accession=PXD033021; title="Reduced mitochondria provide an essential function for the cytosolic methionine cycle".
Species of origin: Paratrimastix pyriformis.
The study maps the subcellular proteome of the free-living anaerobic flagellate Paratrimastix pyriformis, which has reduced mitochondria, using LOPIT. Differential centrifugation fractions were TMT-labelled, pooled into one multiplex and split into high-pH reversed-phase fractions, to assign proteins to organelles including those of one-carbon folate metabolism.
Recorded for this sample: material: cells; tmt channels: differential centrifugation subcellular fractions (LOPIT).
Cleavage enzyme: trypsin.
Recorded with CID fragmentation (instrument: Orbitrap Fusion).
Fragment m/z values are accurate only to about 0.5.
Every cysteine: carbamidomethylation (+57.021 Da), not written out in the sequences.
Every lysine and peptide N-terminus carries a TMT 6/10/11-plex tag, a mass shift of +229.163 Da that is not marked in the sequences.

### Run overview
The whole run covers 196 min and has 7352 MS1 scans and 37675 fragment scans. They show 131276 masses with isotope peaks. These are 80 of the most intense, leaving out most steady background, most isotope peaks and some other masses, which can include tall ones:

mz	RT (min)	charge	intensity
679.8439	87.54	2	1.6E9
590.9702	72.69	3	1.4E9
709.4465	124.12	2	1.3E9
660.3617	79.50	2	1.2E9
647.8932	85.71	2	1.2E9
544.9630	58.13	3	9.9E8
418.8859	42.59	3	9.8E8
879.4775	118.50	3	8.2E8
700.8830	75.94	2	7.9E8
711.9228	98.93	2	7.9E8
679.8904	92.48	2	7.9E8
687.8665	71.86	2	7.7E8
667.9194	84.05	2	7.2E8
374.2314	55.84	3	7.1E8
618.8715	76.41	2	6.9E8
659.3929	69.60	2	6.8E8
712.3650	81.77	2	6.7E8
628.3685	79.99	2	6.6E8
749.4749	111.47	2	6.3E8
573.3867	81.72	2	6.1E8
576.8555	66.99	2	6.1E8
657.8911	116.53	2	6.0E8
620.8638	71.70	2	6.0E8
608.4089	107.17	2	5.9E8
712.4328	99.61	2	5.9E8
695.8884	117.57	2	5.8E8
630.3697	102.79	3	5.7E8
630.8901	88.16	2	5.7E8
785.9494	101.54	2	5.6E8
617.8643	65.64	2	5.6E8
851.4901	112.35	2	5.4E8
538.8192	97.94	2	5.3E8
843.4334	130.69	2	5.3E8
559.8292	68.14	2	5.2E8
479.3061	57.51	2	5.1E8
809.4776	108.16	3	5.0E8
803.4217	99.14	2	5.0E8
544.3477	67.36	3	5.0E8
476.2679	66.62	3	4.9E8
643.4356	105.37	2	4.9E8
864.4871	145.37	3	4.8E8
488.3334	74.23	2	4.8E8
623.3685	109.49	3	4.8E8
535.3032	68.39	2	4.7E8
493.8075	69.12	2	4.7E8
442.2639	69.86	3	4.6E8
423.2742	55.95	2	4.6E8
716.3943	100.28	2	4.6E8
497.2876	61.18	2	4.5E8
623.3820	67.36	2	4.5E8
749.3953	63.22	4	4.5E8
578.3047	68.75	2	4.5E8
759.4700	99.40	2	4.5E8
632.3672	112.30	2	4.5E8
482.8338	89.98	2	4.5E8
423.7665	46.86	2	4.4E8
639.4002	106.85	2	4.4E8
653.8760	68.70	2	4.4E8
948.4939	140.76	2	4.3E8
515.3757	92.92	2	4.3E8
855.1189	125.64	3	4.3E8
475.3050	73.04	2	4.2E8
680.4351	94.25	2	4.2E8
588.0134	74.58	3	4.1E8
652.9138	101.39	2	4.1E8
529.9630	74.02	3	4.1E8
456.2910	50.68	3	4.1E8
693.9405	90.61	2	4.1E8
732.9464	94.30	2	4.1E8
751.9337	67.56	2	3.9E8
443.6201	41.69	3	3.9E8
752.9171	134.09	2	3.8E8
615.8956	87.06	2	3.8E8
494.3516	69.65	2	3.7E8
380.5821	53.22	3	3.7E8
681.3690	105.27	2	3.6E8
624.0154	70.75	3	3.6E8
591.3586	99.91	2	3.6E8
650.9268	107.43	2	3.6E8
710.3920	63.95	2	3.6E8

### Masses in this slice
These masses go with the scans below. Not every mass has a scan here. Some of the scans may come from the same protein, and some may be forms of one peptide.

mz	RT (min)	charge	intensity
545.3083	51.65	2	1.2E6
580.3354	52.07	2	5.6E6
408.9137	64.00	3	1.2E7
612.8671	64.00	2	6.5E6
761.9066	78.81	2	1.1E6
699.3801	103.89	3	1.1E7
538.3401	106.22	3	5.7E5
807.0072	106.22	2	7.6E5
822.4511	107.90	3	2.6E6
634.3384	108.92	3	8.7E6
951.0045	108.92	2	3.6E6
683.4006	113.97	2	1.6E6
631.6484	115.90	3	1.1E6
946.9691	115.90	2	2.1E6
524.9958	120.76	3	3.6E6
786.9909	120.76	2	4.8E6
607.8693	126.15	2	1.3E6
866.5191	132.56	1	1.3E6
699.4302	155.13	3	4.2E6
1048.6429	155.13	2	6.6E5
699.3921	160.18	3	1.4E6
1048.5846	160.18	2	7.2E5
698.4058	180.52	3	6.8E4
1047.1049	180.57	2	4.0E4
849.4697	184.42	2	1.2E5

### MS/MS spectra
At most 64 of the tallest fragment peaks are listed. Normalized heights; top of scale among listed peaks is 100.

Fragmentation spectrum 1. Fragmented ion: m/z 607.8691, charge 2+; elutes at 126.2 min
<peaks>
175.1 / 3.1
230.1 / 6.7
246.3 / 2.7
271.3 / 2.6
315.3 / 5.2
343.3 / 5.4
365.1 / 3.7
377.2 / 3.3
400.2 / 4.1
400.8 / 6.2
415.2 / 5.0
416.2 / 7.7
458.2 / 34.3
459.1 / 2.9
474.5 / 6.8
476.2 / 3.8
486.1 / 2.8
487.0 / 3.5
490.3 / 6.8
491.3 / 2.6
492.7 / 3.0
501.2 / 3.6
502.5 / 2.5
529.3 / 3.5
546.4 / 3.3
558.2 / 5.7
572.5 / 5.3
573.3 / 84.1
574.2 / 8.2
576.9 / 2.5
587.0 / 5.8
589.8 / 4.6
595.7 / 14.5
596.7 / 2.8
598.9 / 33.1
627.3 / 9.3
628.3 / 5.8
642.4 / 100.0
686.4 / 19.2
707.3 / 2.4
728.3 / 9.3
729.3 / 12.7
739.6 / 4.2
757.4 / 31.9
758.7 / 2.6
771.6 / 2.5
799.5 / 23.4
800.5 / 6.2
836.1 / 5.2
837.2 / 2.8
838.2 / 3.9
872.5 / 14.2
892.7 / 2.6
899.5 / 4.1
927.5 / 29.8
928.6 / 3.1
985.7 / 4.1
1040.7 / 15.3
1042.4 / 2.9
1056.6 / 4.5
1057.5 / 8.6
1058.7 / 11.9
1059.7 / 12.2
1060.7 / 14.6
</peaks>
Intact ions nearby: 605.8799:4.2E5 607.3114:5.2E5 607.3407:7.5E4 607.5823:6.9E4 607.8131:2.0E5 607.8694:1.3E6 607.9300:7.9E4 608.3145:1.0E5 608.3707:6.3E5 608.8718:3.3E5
Peak assignments: [(175.1, "y1"), (271.3, "y2-NH3"), (315.3, "a1"), (343.3, "b1"), (416.2, "y3"), (458.2, "b2"), (459.1, "b2 M+1"), (529.3, "y4"), (573.3, "b3"), (574.2, "b3 M+1"), (598.9, "prec-H2O^2+"), (642.4, "y5"), (686.4, "b4"), (757.4, "y6"), (799.5, "b5"), (800.5, "b5 M+1"), (872.5, "y7"), (899.5, "a6"), (927.5, "b6"), (928.6, "b6 M+1"), (1040.7, "b7")]
Leading candidate: LDDLLQIR (0.99)

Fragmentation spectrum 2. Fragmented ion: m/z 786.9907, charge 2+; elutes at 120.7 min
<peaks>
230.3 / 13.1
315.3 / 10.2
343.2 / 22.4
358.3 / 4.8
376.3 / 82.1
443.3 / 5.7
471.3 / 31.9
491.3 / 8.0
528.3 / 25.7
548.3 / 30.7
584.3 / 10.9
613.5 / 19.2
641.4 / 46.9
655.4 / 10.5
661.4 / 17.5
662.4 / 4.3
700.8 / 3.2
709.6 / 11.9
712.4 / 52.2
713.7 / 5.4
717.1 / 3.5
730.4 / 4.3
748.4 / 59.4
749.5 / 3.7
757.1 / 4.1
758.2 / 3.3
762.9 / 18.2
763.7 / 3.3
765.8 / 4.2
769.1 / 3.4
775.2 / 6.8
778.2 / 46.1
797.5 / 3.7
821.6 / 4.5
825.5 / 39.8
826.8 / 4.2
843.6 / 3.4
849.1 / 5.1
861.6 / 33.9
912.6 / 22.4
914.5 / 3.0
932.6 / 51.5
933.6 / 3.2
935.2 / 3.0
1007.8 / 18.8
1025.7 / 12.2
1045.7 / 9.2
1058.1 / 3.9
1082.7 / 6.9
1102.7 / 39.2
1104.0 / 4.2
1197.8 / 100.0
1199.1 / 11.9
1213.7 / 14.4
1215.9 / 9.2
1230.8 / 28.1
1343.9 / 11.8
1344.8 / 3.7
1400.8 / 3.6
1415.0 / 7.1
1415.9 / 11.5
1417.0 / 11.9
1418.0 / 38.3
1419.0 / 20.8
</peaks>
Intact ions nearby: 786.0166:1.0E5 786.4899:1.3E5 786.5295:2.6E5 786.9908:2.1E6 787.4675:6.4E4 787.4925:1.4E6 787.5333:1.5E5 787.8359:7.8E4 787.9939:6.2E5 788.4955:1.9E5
Peak assignments: [(315.3, "a1"), (343.2, "b1"), (358.3, "y1-H2O"), (376.3, "y1"), (443.3, "a2"), (471.3, "b2"), (491.3, "y2"), (528.3, "b3"), (548.3, "y3"), (613.5, "a4"), (641.4, "b4"), (661.4, "y4"), (662.4, "y4 M+1"), (712.4, "b5"), (730.4, "y5-H2O"), (748.4, "y5"), (749.5, "y5 M+1"), (778.2, "prec-H2O^2+"), (797.5, "a6"), (825.5, "b6"), (843.6, "y6-H2O"), (861.6, "y6"), (912.6, "b7"), (914.5, "y7-H2O"), (932.6, "y7"), (933.6, "y7 M+1"), (1025.7, "b8"), (1045.7, "y8"), (1082.7, "b9"), (1102.7, "y9"), (1197.8, "b10"), (1213.7, "y10-NH3"), (1230.8, "y10")]
Leading candidate: LQGIALSLGDK (0.99)

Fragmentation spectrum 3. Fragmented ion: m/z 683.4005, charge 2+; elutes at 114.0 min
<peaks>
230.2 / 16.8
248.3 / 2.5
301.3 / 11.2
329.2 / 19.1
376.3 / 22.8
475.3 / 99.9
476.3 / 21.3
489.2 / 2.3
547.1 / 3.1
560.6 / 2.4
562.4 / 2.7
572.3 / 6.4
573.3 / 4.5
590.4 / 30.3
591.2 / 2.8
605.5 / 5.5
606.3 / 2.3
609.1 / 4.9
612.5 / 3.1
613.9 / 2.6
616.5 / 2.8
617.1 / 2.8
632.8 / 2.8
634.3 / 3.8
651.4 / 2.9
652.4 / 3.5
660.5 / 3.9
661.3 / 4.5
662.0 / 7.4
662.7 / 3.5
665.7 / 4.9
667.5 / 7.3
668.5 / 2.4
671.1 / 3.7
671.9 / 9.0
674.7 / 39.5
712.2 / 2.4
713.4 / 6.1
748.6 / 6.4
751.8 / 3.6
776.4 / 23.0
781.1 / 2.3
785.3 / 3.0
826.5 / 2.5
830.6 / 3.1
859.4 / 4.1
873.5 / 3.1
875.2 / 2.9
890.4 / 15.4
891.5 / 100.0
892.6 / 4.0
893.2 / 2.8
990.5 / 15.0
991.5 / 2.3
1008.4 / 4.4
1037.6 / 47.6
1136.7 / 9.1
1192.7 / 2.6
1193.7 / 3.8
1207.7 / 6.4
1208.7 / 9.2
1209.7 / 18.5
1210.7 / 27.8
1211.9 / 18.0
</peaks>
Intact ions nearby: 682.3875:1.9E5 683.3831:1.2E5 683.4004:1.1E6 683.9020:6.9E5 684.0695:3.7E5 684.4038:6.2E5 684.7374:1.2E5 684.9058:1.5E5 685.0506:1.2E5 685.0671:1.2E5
Peak assignments: [(301.3, "a1"), (329.2, "b1"), (376.3, "y1"), (475.3, "y2"), (476.3, "b2"), (562.4, "a3"), (590.4, "y3 or b3"), (674.7, "prec-H2O^2+"), (776.4, "y4 or b4"), (890.4, "y5"), (891.5, "b5"), (892.6, "b5 M+1"), (990.5, "b6"), (991.5, "b6 M+1"), (1037.6, "y6")]
Leading candidate: VFNWDVK (0.99)

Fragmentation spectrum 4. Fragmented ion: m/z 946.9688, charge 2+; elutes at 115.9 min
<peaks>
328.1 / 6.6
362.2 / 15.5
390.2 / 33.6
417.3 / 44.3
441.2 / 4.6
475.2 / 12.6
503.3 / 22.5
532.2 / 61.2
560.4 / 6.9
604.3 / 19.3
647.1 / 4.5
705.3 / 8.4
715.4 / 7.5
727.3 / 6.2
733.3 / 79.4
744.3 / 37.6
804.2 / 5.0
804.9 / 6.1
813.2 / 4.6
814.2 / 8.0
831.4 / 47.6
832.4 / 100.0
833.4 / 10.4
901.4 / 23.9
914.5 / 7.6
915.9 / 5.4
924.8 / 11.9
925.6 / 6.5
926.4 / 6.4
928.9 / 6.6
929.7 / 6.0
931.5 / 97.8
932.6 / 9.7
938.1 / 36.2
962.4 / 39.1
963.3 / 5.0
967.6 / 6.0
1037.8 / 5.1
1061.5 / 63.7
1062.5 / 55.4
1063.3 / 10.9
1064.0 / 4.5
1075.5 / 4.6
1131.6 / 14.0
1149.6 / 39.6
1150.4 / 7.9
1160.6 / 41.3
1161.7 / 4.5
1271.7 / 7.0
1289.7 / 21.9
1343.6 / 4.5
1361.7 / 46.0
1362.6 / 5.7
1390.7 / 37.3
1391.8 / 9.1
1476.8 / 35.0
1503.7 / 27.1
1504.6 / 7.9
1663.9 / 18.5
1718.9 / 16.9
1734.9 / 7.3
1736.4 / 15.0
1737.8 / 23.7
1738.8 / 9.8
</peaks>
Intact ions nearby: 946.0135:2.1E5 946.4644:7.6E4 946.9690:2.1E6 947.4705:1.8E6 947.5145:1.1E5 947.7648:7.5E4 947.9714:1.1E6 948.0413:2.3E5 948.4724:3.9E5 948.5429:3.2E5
Peak assignments: [(362.2, "a1"), (390.2, "b1"), (417.3, "y3"), (475.2, "a2"), (503.3, "b2"), (532.2, "y4"), (604.3, "b3"), (705.3, "a4"), (715.4, "b4-H2O"), (727.3, "y6-NH3"), (733.3, "b4"), (744.3, "y6"), (831.4, "y7"), (832.4, "b5"), (833.4, "b5 M+1"), (914.5, "b6-NH3"), (931.5, "b6"), (932.6, "b6 M+1"), (938.1, "prec-H2O^2+"), (962.4, "y8"), (963.3, "y8 M+1"), (1061.5, "y9"), (1131.6, "b8-H2O"), (1149.6, "b8"), (1160.6, "y10"), (1161.7, "y10 M+1"), (1271.7, "y11-H2O"), (1289.7, "y11"), (1343.6, "b10-H2O"), (1361.7, "b10"), (1362.6, "b10 M+1"), (1390.7, "y12"), (1391.8, "y12 M+1"), (1476.8, "b11"), (1503.7, "y13"), (1504.6, "y13 M+1"), (1718.9, "b13")]
Leading candidate: CLTEVVMSPDDLER (0.99)

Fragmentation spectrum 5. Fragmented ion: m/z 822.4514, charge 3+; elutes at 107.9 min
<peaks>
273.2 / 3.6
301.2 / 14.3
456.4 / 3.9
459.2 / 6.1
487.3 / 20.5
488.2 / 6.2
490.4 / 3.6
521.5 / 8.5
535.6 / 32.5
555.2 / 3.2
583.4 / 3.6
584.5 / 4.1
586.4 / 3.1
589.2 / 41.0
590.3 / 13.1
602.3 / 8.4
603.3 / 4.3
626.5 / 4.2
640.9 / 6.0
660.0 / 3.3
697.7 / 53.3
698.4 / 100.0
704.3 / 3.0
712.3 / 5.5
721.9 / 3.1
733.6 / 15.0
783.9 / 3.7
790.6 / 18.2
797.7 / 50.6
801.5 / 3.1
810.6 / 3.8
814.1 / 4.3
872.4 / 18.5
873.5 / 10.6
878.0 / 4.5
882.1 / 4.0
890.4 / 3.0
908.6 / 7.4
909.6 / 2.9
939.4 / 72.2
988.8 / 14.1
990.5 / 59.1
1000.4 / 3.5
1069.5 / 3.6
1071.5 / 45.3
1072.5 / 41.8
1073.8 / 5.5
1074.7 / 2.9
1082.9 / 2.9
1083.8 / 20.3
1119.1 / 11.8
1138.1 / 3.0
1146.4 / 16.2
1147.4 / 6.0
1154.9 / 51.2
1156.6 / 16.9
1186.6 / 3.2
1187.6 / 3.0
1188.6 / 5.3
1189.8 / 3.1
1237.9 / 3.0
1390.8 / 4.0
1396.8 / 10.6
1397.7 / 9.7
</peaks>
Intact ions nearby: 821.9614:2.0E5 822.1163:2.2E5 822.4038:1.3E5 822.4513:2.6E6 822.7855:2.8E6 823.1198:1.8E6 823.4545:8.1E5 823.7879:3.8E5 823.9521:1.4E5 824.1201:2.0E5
Peak assignments: [(273.2, "a1"), (301.2, "b1"), (459.2, "a2"), (487.3, "b2"), (488.2, "b2 M+1"), (490.4, "y3"), (535.6, "b5^2+"), (589.2, "y4"), (590.3, "y4 M+1"), (698.4, "b8^2+"), (704.3, "y5"), (712.3, "b4"), (733.6, "b9^2+"), (797.7, "b10^2+"), (872.4, "y7"), (873.5, "y7 M+1"), (939.4, "b13^2+"), (988.8, "b14^2+"), (990.5, "y15^2+"), (1000.4, "y8"), (1069.5, "b5"), (1071.5, "y9"), (1146.4, "b16^2+"), (1186.6, "y10"), (1396.8, "y12"), (1397.7, "y12 M+1")]
Leading candidate: AWPQKPLDAQPADVWER (0.99)

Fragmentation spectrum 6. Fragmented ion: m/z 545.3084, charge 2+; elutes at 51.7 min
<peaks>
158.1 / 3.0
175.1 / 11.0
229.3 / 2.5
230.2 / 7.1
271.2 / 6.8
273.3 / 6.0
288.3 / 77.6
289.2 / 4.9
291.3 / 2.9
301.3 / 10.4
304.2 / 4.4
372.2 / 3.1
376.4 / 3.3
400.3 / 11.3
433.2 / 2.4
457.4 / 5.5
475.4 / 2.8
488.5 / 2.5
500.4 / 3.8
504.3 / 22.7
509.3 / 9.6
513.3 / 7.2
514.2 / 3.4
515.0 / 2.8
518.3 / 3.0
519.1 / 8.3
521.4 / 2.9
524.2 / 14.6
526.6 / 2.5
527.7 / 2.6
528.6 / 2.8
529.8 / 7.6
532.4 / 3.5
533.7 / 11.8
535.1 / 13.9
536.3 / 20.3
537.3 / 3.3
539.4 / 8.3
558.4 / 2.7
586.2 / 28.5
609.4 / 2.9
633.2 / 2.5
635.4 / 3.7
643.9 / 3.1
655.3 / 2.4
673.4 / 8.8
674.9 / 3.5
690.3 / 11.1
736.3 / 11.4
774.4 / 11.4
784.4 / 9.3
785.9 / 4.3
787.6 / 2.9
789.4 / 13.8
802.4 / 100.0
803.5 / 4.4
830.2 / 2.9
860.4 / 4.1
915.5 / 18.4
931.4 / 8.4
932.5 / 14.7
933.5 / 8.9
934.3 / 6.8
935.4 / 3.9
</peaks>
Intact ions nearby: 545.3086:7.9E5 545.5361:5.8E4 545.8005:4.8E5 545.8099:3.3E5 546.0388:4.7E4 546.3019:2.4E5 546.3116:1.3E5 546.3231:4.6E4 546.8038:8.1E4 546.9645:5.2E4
Peak assignments: [(158.1, "y1-NH3"), (175.1, "y1"), (271.2, "y2-NH3"), (273.3, "a1"), (288.3, "y2"), (301.3, "b1"), (372.2, "a2"), (400.3, "b2"), (457.4, "b3"), (504.3, "y4"), (536.3, "prec-H2O^2+"), (558.4, "a4"), (586.2, "b4"), (655.3, "b5-H2O"), (673.4, "b5"), (690.3, "y6"), (774.4, "a6"), (784.4, "b6-H2O"), (789.4, "y7"), (802.4, "b6"), (803.5, "b6 M+1"), (915.5, "b7")]
Leading candidate: AVGESELR (0.99)

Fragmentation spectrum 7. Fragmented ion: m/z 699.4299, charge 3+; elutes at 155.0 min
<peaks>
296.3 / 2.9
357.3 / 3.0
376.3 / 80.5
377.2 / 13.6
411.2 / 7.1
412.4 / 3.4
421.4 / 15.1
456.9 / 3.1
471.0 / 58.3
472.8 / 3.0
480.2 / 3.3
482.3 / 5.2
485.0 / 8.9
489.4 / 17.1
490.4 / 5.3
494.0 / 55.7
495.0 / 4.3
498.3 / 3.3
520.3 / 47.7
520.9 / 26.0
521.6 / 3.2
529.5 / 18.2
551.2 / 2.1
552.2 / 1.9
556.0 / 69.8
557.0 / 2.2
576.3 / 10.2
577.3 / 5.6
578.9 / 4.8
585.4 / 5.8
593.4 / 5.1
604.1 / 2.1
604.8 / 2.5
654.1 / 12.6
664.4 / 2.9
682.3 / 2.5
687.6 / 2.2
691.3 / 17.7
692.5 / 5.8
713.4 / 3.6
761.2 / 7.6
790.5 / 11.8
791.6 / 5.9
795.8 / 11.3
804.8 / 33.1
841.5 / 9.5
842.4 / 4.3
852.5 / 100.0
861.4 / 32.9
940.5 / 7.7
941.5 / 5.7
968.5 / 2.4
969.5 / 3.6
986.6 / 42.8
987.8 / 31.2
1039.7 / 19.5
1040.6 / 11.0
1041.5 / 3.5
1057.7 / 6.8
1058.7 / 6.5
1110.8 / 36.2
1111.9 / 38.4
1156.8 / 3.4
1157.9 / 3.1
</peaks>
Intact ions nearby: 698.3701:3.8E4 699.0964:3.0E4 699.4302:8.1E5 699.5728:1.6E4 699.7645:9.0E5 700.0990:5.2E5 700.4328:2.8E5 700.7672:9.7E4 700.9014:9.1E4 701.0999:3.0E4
Peak assignments: [(376.3, "y1"), (377.2, "y1 M+1"), (421.4, "b5^2+"), (471.0, "b6^2+"), (485.0, "y7-H2O^2+"), (489.4, "y2"), (490.4, "y2 M+1"), (494.0, "y7^2+"), (520.3, "b7^2+"), (529.5, "y8^2+"), (556.0, "b8^2+"), (576.3, "y3"), (578.9, "y9^2+"), (585.4, "b3"), (654.1, "b10^2+"), (691.3, "y4"), (713.4, "b4"), (790.5, "y5"), (791.6, "y5 M+1"), (795.8, "b13-H2O^2+"), (804.8, "b13^2+"), (841.5, "b5"), (842.4, "b5 M+1"), (861.4, "b14^2+"), (940.5, "b6"), (941.5, "b6 M+1"), (986.6, "y7"), (987.8, "y7 M+1"), (1039.7, "b7"), (1040.6, "b7 M+1"), (1057.7, "y8"), (1110.8, "b8"), (1156.8, "y9"), (1157.9, "y9 M+1")]
Leading candidate: EILQQVVAPVVDSLK (0.99)

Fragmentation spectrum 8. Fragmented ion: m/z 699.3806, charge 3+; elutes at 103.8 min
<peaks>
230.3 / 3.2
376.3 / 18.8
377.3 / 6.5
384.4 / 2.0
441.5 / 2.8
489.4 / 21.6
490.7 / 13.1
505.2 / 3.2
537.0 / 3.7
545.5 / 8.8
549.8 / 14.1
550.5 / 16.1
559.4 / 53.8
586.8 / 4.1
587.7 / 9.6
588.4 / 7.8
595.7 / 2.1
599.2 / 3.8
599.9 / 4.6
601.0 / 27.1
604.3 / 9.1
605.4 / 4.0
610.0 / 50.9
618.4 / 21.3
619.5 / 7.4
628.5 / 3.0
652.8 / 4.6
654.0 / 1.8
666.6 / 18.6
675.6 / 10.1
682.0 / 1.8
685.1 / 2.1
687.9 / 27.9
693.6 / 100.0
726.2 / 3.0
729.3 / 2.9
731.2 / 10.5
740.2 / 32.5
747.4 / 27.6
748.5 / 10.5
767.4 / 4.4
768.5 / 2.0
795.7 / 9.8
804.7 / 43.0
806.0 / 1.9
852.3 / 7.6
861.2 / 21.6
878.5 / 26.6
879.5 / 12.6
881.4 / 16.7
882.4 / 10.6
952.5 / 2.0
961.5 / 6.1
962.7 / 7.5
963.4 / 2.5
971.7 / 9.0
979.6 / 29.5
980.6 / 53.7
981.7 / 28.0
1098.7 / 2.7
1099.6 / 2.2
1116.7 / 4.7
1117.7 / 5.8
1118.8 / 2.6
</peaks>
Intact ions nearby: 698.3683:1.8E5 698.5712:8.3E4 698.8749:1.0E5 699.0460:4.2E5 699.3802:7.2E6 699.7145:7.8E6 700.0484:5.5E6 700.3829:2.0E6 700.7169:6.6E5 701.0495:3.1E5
Peak assignments: [(376.3, "y1"), (489.4, "y2"), (490.7, "b6^2+ or y6^2+"), (505.2, "b2"), (550.5, "b7-H2O^2+ or y7-NH3^2+"), (601.0, "b8-H2O^2+"), (604.3, "b3"), (605.4, "b3 M+1"), (610.0, "b8^2+"), (618.4, "y3"), (619.5, "y3 M+1"), (666.6, "b9-H2O^2+"), (675.6, "b9^2+"), (693.6, "prec-H2O^3+"), (740.2, "b10^2+"), (747.4, "y4"), (748.5, "y4 M+1"), (767.4, "b4"), (768.5, "b4 M+1"), (804.7, "b11^2+"), (861.2, "b12^2+"), (878.5, "y5"), (879.5, "y5 M+1"), (881.4, "b5"), (882.4, "b5 M+1"), (961.5, "y6-H2O"), (979.6, "y6"), (980.6, "b6"), (981.7, "b6 M+1"), (1116.7, "y7"), (1117.7, "b7"), (1118.8, "b7 M+1")]
Leading candidate: FQVYNVHTMEELK (0.99)

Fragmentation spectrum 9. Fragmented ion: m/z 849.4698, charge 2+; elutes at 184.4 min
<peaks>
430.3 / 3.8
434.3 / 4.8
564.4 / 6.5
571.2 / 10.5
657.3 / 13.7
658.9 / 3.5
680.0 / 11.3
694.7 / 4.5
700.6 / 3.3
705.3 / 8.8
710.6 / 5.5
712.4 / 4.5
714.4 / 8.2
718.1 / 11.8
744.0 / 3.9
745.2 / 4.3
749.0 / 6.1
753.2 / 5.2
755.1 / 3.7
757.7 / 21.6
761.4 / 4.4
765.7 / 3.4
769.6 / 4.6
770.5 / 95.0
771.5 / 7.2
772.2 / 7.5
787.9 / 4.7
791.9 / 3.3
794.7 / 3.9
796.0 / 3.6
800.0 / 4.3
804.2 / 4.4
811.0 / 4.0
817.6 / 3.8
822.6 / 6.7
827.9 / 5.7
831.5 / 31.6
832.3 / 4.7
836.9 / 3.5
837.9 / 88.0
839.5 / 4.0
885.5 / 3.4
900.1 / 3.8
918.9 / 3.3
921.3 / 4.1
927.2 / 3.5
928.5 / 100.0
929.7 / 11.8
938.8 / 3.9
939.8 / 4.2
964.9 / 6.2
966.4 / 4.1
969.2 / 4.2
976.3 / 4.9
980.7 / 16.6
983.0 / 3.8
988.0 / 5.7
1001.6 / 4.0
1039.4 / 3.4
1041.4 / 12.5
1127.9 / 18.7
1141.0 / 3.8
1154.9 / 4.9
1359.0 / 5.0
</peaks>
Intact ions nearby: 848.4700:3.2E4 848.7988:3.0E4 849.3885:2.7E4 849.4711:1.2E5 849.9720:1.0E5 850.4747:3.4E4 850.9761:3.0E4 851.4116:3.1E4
Peak assignments: [(430.3, "b2"), (571.2, "y6"), (657.3, "b4"), (718.1, "y7"), (770.5, "b5"), (771.5, "b5 M+1"), (831.5, "y8"), (839.5, "a6"), (928.5, "y9"), (929.7, "y9 M+1"), (980.7, "b7"), (1041.4, "y10"), (1127.9, "b8")]
Leading candidate: SLNLLPIFSGSSSF (0.99)

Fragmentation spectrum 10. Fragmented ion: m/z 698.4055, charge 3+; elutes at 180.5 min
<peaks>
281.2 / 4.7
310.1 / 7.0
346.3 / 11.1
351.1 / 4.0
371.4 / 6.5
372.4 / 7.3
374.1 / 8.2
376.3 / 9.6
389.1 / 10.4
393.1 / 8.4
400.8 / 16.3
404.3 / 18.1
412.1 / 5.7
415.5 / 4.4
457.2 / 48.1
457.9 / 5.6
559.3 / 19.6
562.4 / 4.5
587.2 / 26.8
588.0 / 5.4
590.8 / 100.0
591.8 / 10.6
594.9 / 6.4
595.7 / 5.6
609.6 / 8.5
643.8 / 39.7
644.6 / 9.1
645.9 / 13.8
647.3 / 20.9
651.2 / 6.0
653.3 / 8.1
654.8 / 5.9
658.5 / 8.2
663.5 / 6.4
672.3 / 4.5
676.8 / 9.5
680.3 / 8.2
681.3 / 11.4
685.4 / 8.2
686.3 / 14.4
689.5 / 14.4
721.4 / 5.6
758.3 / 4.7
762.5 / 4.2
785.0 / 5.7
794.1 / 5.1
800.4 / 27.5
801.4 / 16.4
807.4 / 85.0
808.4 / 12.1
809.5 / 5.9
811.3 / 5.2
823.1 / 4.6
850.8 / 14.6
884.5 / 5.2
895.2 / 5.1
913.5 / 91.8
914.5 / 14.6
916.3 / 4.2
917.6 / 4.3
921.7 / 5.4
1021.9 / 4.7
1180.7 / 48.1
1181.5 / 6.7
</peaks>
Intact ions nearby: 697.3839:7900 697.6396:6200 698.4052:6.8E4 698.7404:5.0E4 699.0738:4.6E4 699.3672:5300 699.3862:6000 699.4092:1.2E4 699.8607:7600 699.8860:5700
Peak assignments: [(376.3, "y3-NH3"), (393.1, "y3"), (400.8, "b5^2+"), (404.3, "y7^2+"), (457.2, "b6^2+"), (559.3, "b3"), (587.2, "b8^2+"), (590.8, "y10^2+"), (643.8, "b9^2+"), (647.3, "y11^2+"), (653.3, "y5"), (672.3, "b4"), (800.4, "b5"), (801.4, "b5 M+1"), (807.4, "y7"), (808.4, "y7 M+1"), (850.8, "b13^2+"), (913.5, "b6"), (914.5, "b6 M+1"), (1180.7, "y10")]
Leading candidate: DTILQLPYIPGFLAFR (0.90)

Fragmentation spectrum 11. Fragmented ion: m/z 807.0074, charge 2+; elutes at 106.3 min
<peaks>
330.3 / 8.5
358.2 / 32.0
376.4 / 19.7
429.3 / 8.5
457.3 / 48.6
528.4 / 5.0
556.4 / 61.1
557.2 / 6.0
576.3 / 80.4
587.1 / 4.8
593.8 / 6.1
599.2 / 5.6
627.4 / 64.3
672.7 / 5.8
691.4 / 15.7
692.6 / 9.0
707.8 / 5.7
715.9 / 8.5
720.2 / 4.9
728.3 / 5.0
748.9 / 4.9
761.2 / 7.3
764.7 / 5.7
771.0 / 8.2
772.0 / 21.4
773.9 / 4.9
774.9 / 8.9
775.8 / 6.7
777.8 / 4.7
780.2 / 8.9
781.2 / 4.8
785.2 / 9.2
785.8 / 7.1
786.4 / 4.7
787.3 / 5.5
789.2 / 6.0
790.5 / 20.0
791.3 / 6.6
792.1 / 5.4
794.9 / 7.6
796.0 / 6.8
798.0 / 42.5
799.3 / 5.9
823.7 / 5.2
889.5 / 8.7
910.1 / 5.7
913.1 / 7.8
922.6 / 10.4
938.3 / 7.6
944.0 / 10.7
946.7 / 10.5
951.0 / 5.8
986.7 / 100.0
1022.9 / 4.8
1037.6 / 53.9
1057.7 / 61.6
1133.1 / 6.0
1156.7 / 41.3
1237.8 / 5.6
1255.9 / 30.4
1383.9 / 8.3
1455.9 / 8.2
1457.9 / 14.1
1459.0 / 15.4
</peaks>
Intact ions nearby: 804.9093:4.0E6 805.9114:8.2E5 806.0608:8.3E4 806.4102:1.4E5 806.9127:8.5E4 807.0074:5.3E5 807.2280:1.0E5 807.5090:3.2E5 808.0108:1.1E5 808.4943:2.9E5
Compared with scan 7, this peptide measures about 483.27 Da lighter. The peaks in common include scan 7's y1, y3, y4, y5, y7, y8 and y9. Shifted by that mass: scan 7's b5 to 358.2 (b1 here), b6 to 457.3 (b2 here), b7 to 556.4 (b3 here), b8 to 627.4 (b4 here).
Peak assignments: [(330.3, "a1"), (358.2, "b1"), (376.4, "y1"), (429.3, "a2"), (457.3, "b2"), (528.4, "a3"), (556.4, "b3"), (557.2, "b3 M+1"), (576.3, "y3"), (627.4, "b4"), (691.4, "y4"), (692.6, "y4 M+1"), (790.5, "y5"), (798.0, "prec-H2O^2+"), (889.5, "y6"), (922.6, "b7"), (986.7, "y7"), (1037.6, "b8"), (1057.7, "y8"), (1156.7, "y9"), (1255.9, "y10")]
Leading candidate: QVVAPVVDSLK (0.99)

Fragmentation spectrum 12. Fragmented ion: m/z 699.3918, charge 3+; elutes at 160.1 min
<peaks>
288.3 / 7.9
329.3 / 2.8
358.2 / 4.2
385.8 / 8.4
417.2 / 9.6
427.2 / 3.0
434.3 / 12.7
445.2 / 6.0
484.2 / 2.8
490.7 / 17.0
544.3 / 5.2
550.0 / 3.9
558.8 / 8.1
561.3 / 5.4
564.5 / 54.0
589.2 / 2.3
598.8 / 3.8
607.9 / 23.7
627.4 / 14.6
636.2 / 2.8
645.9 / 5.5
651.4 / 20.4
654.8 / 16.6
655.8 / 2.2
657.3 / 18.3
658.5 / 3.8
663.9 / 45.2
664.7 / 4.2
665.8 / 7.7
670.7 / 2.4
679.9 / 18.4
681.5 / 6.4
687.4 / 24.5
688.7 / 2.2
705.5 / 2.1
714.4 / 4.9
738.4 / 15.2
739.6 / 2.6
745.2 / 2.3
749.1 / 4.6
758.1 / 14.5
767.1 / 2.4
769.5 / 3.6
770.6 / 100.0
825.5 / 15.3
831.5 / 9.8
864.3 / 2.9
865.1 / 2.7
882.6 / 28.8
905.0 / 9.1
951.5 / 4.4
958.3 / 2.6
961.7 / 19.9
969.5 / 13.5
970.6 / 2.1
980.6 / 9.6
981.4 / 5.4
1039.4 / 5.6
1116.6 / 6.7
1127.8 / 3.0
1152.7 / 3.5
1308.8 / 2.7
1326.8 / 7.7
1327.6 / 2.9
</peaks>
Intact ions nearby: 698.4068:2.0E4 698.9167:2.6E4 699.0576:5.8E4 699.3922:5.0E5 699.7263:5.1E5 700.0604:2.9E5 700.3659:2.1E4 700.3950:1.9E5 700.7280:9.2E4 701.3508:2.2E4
Compared with scan 9, this peptide measures about 398.23 Da heavier. The peaks in common include that scan's b4, b5, b7 and b8. Moved by the same mass: scan 9's y6 to 969.5 (y9 here), y7 to 1116.6 (y10 here), y9 to 1326.8 (y12 here).
Peak assignments: [(288.3, "y2"), (385.8, "b5^2+"), (417.2, "y3"), (434.3, "b6^2+"), (544.3, "b3"), (558.8, "y10^2+"), (564.5, "y4 or b8^2+"), (607.9, "b9^2+"), (627.4, "b10-H2O^2+"), (651.4, "y5"), (657.3, "b4"), (658.5, "b4 M+1"), (663.9, "y12^2+"), (679.9, "b11^2+"), (738.4, "y6"), (739.6, "y6 M+1"), (758.1, "b13-H2O^2+"), (767.1, "b13^2+"), (770.6, "b5"), (825.5, "y7"), (831.5, "b14-H2O^2+"), (882.6, "y8"), (905.0, "b15^2+"), (961.7, "b16^2+"), (969.5, "y9"), (970.6, "y9 M+1"), (980.6, "b7"), (981.4, "b7 M+1"), (1116.6, "y10"), (1127.8, "b8"), (1326.8, "y12"), (1327.6, "y12 M+1")]
Leading candidate: SLNLLPIFSGSSSFEIR (0.99)

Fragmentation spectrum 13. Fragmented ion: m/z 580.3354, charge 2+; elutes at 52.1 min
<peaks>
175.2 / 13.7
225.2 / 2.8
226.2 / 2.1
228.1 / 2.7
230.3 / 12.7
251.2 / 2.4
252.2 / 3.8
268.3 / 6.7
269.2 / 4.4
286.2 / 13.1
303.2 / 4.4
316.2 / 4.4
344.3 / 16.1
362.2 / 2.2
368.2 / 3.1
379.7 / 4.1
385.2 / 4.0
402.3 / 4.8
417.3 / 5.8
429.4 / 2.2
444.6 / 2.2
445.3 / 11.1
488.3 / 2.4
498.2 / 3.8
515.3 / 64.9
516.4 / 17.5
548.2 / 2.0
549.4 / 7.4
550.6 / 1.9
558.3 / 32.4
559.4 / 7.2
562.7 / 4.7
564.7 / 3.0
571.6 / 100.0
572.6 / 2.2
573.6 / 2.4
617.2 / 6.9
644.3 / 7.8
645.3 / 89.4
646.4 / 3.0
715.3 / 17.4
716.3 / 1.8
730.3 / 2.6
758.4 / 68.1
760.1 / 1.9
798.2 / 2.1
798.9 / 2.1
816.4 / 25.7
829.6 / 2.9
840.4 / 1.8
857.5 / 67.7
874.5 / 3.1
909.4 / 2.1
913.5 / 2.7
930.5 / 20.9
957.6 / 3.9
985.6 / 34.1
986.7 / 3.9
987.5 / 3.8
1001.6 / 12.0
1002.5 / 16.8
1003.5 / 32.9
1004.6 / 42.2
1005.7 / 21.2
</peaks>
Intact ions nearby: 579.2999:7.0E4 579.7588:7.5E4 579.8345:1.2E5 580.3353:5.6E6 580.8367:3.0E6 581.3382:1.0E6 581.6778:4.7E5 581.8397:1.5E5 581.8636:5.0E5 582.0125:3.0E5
Peak assignments: [(175.2, "y1"), (286.2, "y2-NH3"), (303.2, "y2"), (316.2, "a1"), (344.3, "b1"), (385.2, "y3-NH3"), (402.3, "y3"), (417.3, "a2"), (445.3, "b2"), (488.3, "a3"), (515.3, "y4"), (571.6, "prec-H2O^2+"), (644.3, "y5"), (645.3, "b4"), (646.4, "b4 M+1"), (715.3, "y6"), (716.3, "y6 M+1"), (758.4, "b5"), (816.4, "y7"), (840.4, "b6-NH3"), (857.5, "b6"), (957.6, "a7"), (985.6, "b7"), (986.7, "b7 M+1")]
Leading candidate: NTAELVQR (0.99)

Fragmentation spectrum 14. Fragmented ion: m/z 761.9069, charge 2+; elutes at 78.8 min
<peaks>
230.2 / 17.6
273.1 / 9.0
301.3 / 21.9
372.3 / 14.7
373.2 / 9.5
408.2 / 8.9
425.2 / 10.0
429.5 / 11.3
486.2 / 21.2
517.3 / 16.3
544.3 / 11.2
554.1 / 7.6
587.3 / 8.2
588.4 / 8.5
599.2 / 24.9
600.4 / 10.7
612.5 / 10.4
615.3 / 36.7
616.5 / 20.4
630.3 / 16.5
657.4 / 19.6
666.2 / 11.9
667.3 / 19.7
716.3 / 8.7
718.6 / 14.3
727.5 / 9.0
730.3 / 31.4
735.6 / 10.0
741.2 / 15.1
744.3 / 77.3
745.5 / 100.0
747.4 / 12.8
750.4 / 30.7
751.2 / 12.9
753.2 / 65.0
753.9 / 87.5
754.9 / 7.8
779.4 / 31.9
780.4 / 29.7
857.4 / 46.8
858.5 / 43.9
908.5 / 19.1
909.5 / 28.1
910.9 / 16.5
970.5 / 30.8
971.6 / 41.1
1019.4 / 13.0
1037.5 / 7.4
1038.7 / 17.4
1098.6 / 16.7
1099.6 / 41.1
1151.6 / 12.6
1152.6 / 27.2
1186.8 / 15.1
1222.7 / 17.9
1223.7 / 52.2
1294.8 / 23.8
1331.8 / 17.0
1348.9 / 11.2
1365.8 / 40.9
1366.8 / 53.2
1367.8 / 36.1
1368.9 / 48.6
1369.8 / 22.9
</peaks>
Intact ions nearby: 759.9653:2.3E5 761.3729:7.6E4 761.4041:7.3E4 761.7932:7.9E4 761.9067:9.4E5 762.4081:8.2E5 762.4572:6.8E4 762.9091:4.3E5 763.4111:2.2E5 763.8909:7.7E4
Peak assignments: [(273.1, "a1"), (301.3, "b1"), (372.3, "b2"), (408.2, "y3-NH3"), (425.2, "y3"), (486.2, "b3"), (587.3, "a4"), (615.3, "b4"), (666.2, "y5"), (744.3, "b5"), (753.2, "prec-H2O^2+"), (779.4, "y6"), (857.4, "b6"), (908.5, "y7"), (970.5, "b7"), (1037.5, "y8"), (1098.6, "b8"), (1151.6, "y9"), (1222.7, "y10"), (1331.8, "b10-NH3")]
Leading candidate: AANEELLQSYR (0.99)

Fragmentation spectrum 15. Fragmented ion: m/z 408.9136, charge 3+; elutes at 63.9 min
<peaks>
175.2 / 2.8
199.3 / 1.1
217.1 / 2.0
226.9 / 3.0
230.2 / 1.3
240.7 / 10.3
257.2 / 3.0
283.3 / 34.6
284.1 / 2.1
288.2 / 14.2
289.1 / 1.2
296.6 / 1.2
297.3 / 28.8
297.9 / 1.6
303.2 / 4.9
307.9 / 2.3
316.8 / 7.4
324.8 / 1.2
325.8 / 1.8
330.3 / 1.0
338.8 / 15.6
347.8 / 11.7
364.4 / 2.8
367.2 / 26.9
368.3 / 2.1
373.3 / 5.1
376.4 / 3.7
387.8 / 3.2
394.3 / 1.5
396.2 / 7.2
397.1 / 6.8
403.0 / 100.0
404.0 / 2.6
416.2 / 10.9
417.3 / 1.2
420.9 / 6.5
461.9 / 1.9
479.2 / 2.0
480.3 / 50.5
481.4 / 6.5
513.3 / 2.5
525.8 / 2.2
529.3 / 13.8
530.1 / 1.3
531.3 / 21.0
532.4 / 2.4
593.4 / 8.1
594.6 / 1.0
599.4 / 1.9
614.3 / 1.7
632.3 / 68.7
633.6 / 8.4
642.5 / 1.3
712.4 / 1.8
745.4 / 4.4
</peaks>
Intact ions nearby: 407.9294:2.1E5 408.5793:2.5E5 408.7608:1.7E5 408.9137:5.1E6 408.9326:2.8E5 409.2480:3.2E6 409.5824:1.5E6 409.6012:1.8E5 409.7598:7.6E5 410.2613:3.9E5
Peak assignments: [(175.2, "y1"), (240.7, "b2^2+"), (288.2, "b3-H2O^2+"), (297.3, "b3^2+"), (303.2, "y2"), (316.8, "y5^2+"), (338.8, "b4-H2O^2+"), (347.8, "b4^2+"), (367.2, "b1"), (368.3, "b1 M+1"), (373.3, "y6^2+"), (396.2, "b5-H2O^2+"), (403.0, "prec-H2O^3+"), (416.2, "y3"), (417.3, "y3 M+1"), (480.3, "b2"), (481.4, "b2 M+1"), (513.3, "y4-H2O"), (525.8, "b7^2+"), (531.3, "y4"), (532.4, "y4 M+1"), (593.4, "b3"), (594.6, "b3 M+1"), (632.3, "y5"), (745.4, "y6")]
Leading candidate: HLLTDLQR (0.99)

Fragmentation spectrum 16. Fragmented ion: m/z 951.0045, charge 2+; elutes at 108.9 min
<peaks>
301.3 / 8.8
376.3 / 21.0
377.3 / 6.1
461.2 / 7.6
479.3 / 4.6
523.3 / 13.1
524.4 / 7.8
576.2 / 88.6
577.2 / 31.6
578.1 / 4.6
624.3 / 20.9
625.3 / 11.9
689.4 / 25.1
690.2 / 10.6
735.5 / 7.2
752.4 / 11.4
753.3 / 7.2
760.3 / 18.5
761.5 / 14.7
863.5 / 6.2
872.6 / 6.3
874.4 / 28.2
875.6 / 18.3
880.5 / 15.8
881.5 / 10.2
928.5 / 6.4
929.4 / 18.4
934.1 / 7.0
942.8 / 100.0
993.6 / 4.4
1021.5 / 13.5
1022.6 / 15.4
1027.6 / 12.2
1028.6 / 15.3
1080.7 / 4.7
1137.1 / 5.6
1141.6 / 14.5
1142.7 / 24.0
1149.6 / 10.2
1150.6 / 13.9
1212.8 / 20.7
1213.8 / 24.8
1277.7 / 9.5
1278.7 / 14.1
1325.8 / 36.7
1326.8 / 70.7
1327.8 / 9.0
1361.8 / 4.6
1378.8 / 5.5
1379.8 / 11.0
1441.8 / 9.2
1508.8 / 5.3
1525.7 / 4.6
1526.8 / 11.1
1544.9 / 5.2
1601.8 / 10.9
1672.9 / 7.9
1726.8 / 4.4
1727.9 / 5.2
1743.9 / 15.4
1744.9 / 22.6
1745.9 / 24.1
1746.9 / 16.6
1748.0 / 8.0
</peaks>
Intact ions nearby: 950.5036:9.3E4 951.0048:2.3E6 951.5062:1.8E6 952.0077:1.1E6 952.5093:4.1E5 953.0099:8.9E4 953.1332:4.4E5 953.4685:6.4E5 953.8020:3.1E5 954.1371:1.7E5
Peak assignments: [(301.3, "b1"), (376.3, "y1"), (377.3, "y1 M+1"), (461.2, "b2"), (523.3, "y2"), (576.2, "b3"), (577.2, "b3 M+1"), (624.3, "y3"), (689.4, "b4"), (690.2, "b4 M+1"), (735.5, "y4-NH3"), (752.4, "y4"), (753.3, "y4 M+1"), (760.3, "b5"), (863.5, "y5-NH3"), (874.4, "b6"), (880.5, "y5"), (881.5, "y5 M+1"), (942.8, "prec-NH3^2+"), (993.6, "a7"), (1021.5, "b7"), (1027.6, "y6"), (1141.6, "y7"), (1149.6, "b8"), (1212.8, "y8"), (1277.7, "b9"), (1325.8, "y9"), (1361.8, "b10-NH3"), (1378.8, "b10"), (1508.8, "b11-NH3"), (1525.7, "b11")]
Leading candidate: ACDLANFQQTFK (0.99)

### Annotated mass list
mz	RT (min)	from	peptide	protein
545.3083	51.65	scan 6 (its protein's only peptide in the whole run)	AVGESELR	MJ1316 RNA cyclic group end recognition domain-containing protein (A0ABQ8UPW9) (rests on one peptide)
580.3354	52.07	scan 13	NTAELVQR	Prefoldin subunit 3 (A0ABQ8UH28)
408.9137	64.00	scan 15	HLLTDLQR	Ribosome biogenesis protein BRX1 (A0ABQ8USL6)
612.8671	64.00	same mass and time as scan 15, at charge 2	HLLTDLQR	Ribosome biogenesis protein BRX1 (A0ABQ8USL6)
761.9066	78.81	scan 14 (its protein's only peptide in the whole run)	AANEELLQSYR	Bardet-Biedl syndrome 2 protein (A0ABQ8UN31) (rests on one peptide)
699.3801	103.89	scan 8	FQVYNVHTMEELK	Ribosome biogenesis protein BRX1 (A0ABQ8USL6)
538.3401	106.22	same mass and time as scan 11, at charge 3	QVVAPVVDSLK	Coatomer subunit beta (A0ABQ8US33)
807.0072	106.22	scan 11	QVVAPVVDSLK	Coatomer subunit beta (A0ABQ8US33)
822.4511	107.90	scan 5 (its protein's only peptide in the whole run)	AWPQKPLDAQPADVWER	Thioesterase domain-containing protein (A0ABQ8UK38) (rests on one peptide)
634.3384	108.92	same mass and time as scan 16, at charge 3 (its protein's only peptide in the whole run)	ACDLANFQQTFK	Clathrin light chain (A0ABQ8UPM2) (rests on one peptide)
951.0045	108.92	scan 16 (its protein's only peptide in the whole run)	ACDLANFQQTFK	Clathrin light chain (A0ABQ8UPM2) (rests on one peptide)
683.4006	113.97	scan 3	VFNWDVK	Prefoldin subunit 3 (A0ABQ8UH28)
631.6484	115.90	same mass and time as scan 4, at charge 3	CLTEVVMSPDDLER	Coatomer subunit beta (A0ABQ8US33)
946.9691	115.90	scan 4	CLTEVVMSPDDLER	Coatomer subunit beta (A0ABQ8US33)
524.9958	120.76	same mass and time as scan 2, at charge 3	LQGIALSLGDK	Coatomer subunit beta (A0ABQ8US33)
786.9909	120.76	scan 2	LQGIALSLGDK	Coatomer subunit beta (A0ABQ8US33)
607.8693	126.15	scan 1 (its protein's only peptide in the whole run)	LDDLLQIR	Uncharacterized protein (A0ABQ8UFK5) (rests on one peptide)
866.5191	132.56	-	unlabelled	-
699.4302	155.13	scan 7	EILQQVVAPVVDSLK	Coatomer subunit beta (A0ABQ8US33)
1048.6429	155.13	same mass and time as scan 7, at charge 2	EILQQVVAPVVDSLK	Coatomer subunit beta (A0ABQ8US33)
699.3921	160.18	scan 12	SLNLLPIFSGSSSFEIR	Coatomer subunit beta (A0ABQ8US33)
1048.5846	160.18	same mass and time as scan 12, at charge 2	SLNLLPIFSGSSSFEIR	Coatomer subunit beta (A0ABQ8US33)
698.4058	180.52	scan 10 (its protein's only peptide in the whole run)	DTILQLPYIPGFLAFR	Endonuclease V (A0ABQ8UHR3) (rests on one peptide)
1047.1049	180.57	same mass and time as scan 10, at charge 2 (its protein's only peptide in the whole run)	DTILQLPYIPGFLAFR	Endonuclease V (A0ABQ8UHR3) (rests on one peptide)
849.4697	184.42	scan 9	SLNLLPIFSGSSSF	Coatomer subunit beta (A0ABQ8US33)

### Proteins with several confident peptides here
- Scans 2, 4, 7, 9, 11 and 12: 6 peptides of Coatomer subunit beta (PAPYR_2611, A0ABQ8US33). These scans cover residues 116-130, 305-321, 633-646 and 998-1008 of its 1014 residues.
- Scans 3 and 13: 2 peptides of Prefoldin subunit 3 (PAPYR_6203, A0ABQ8UH28). These scans cover residues 81-88 and 177-183 of its 206 residues.
- Scans 8 and 15: 2 peptides of Ribosome biogenesis protein BRX1 (PAPYR_2940, A0ABQ8USL6). These scans cover residues 23-30 and 88-100 of its 290 residues.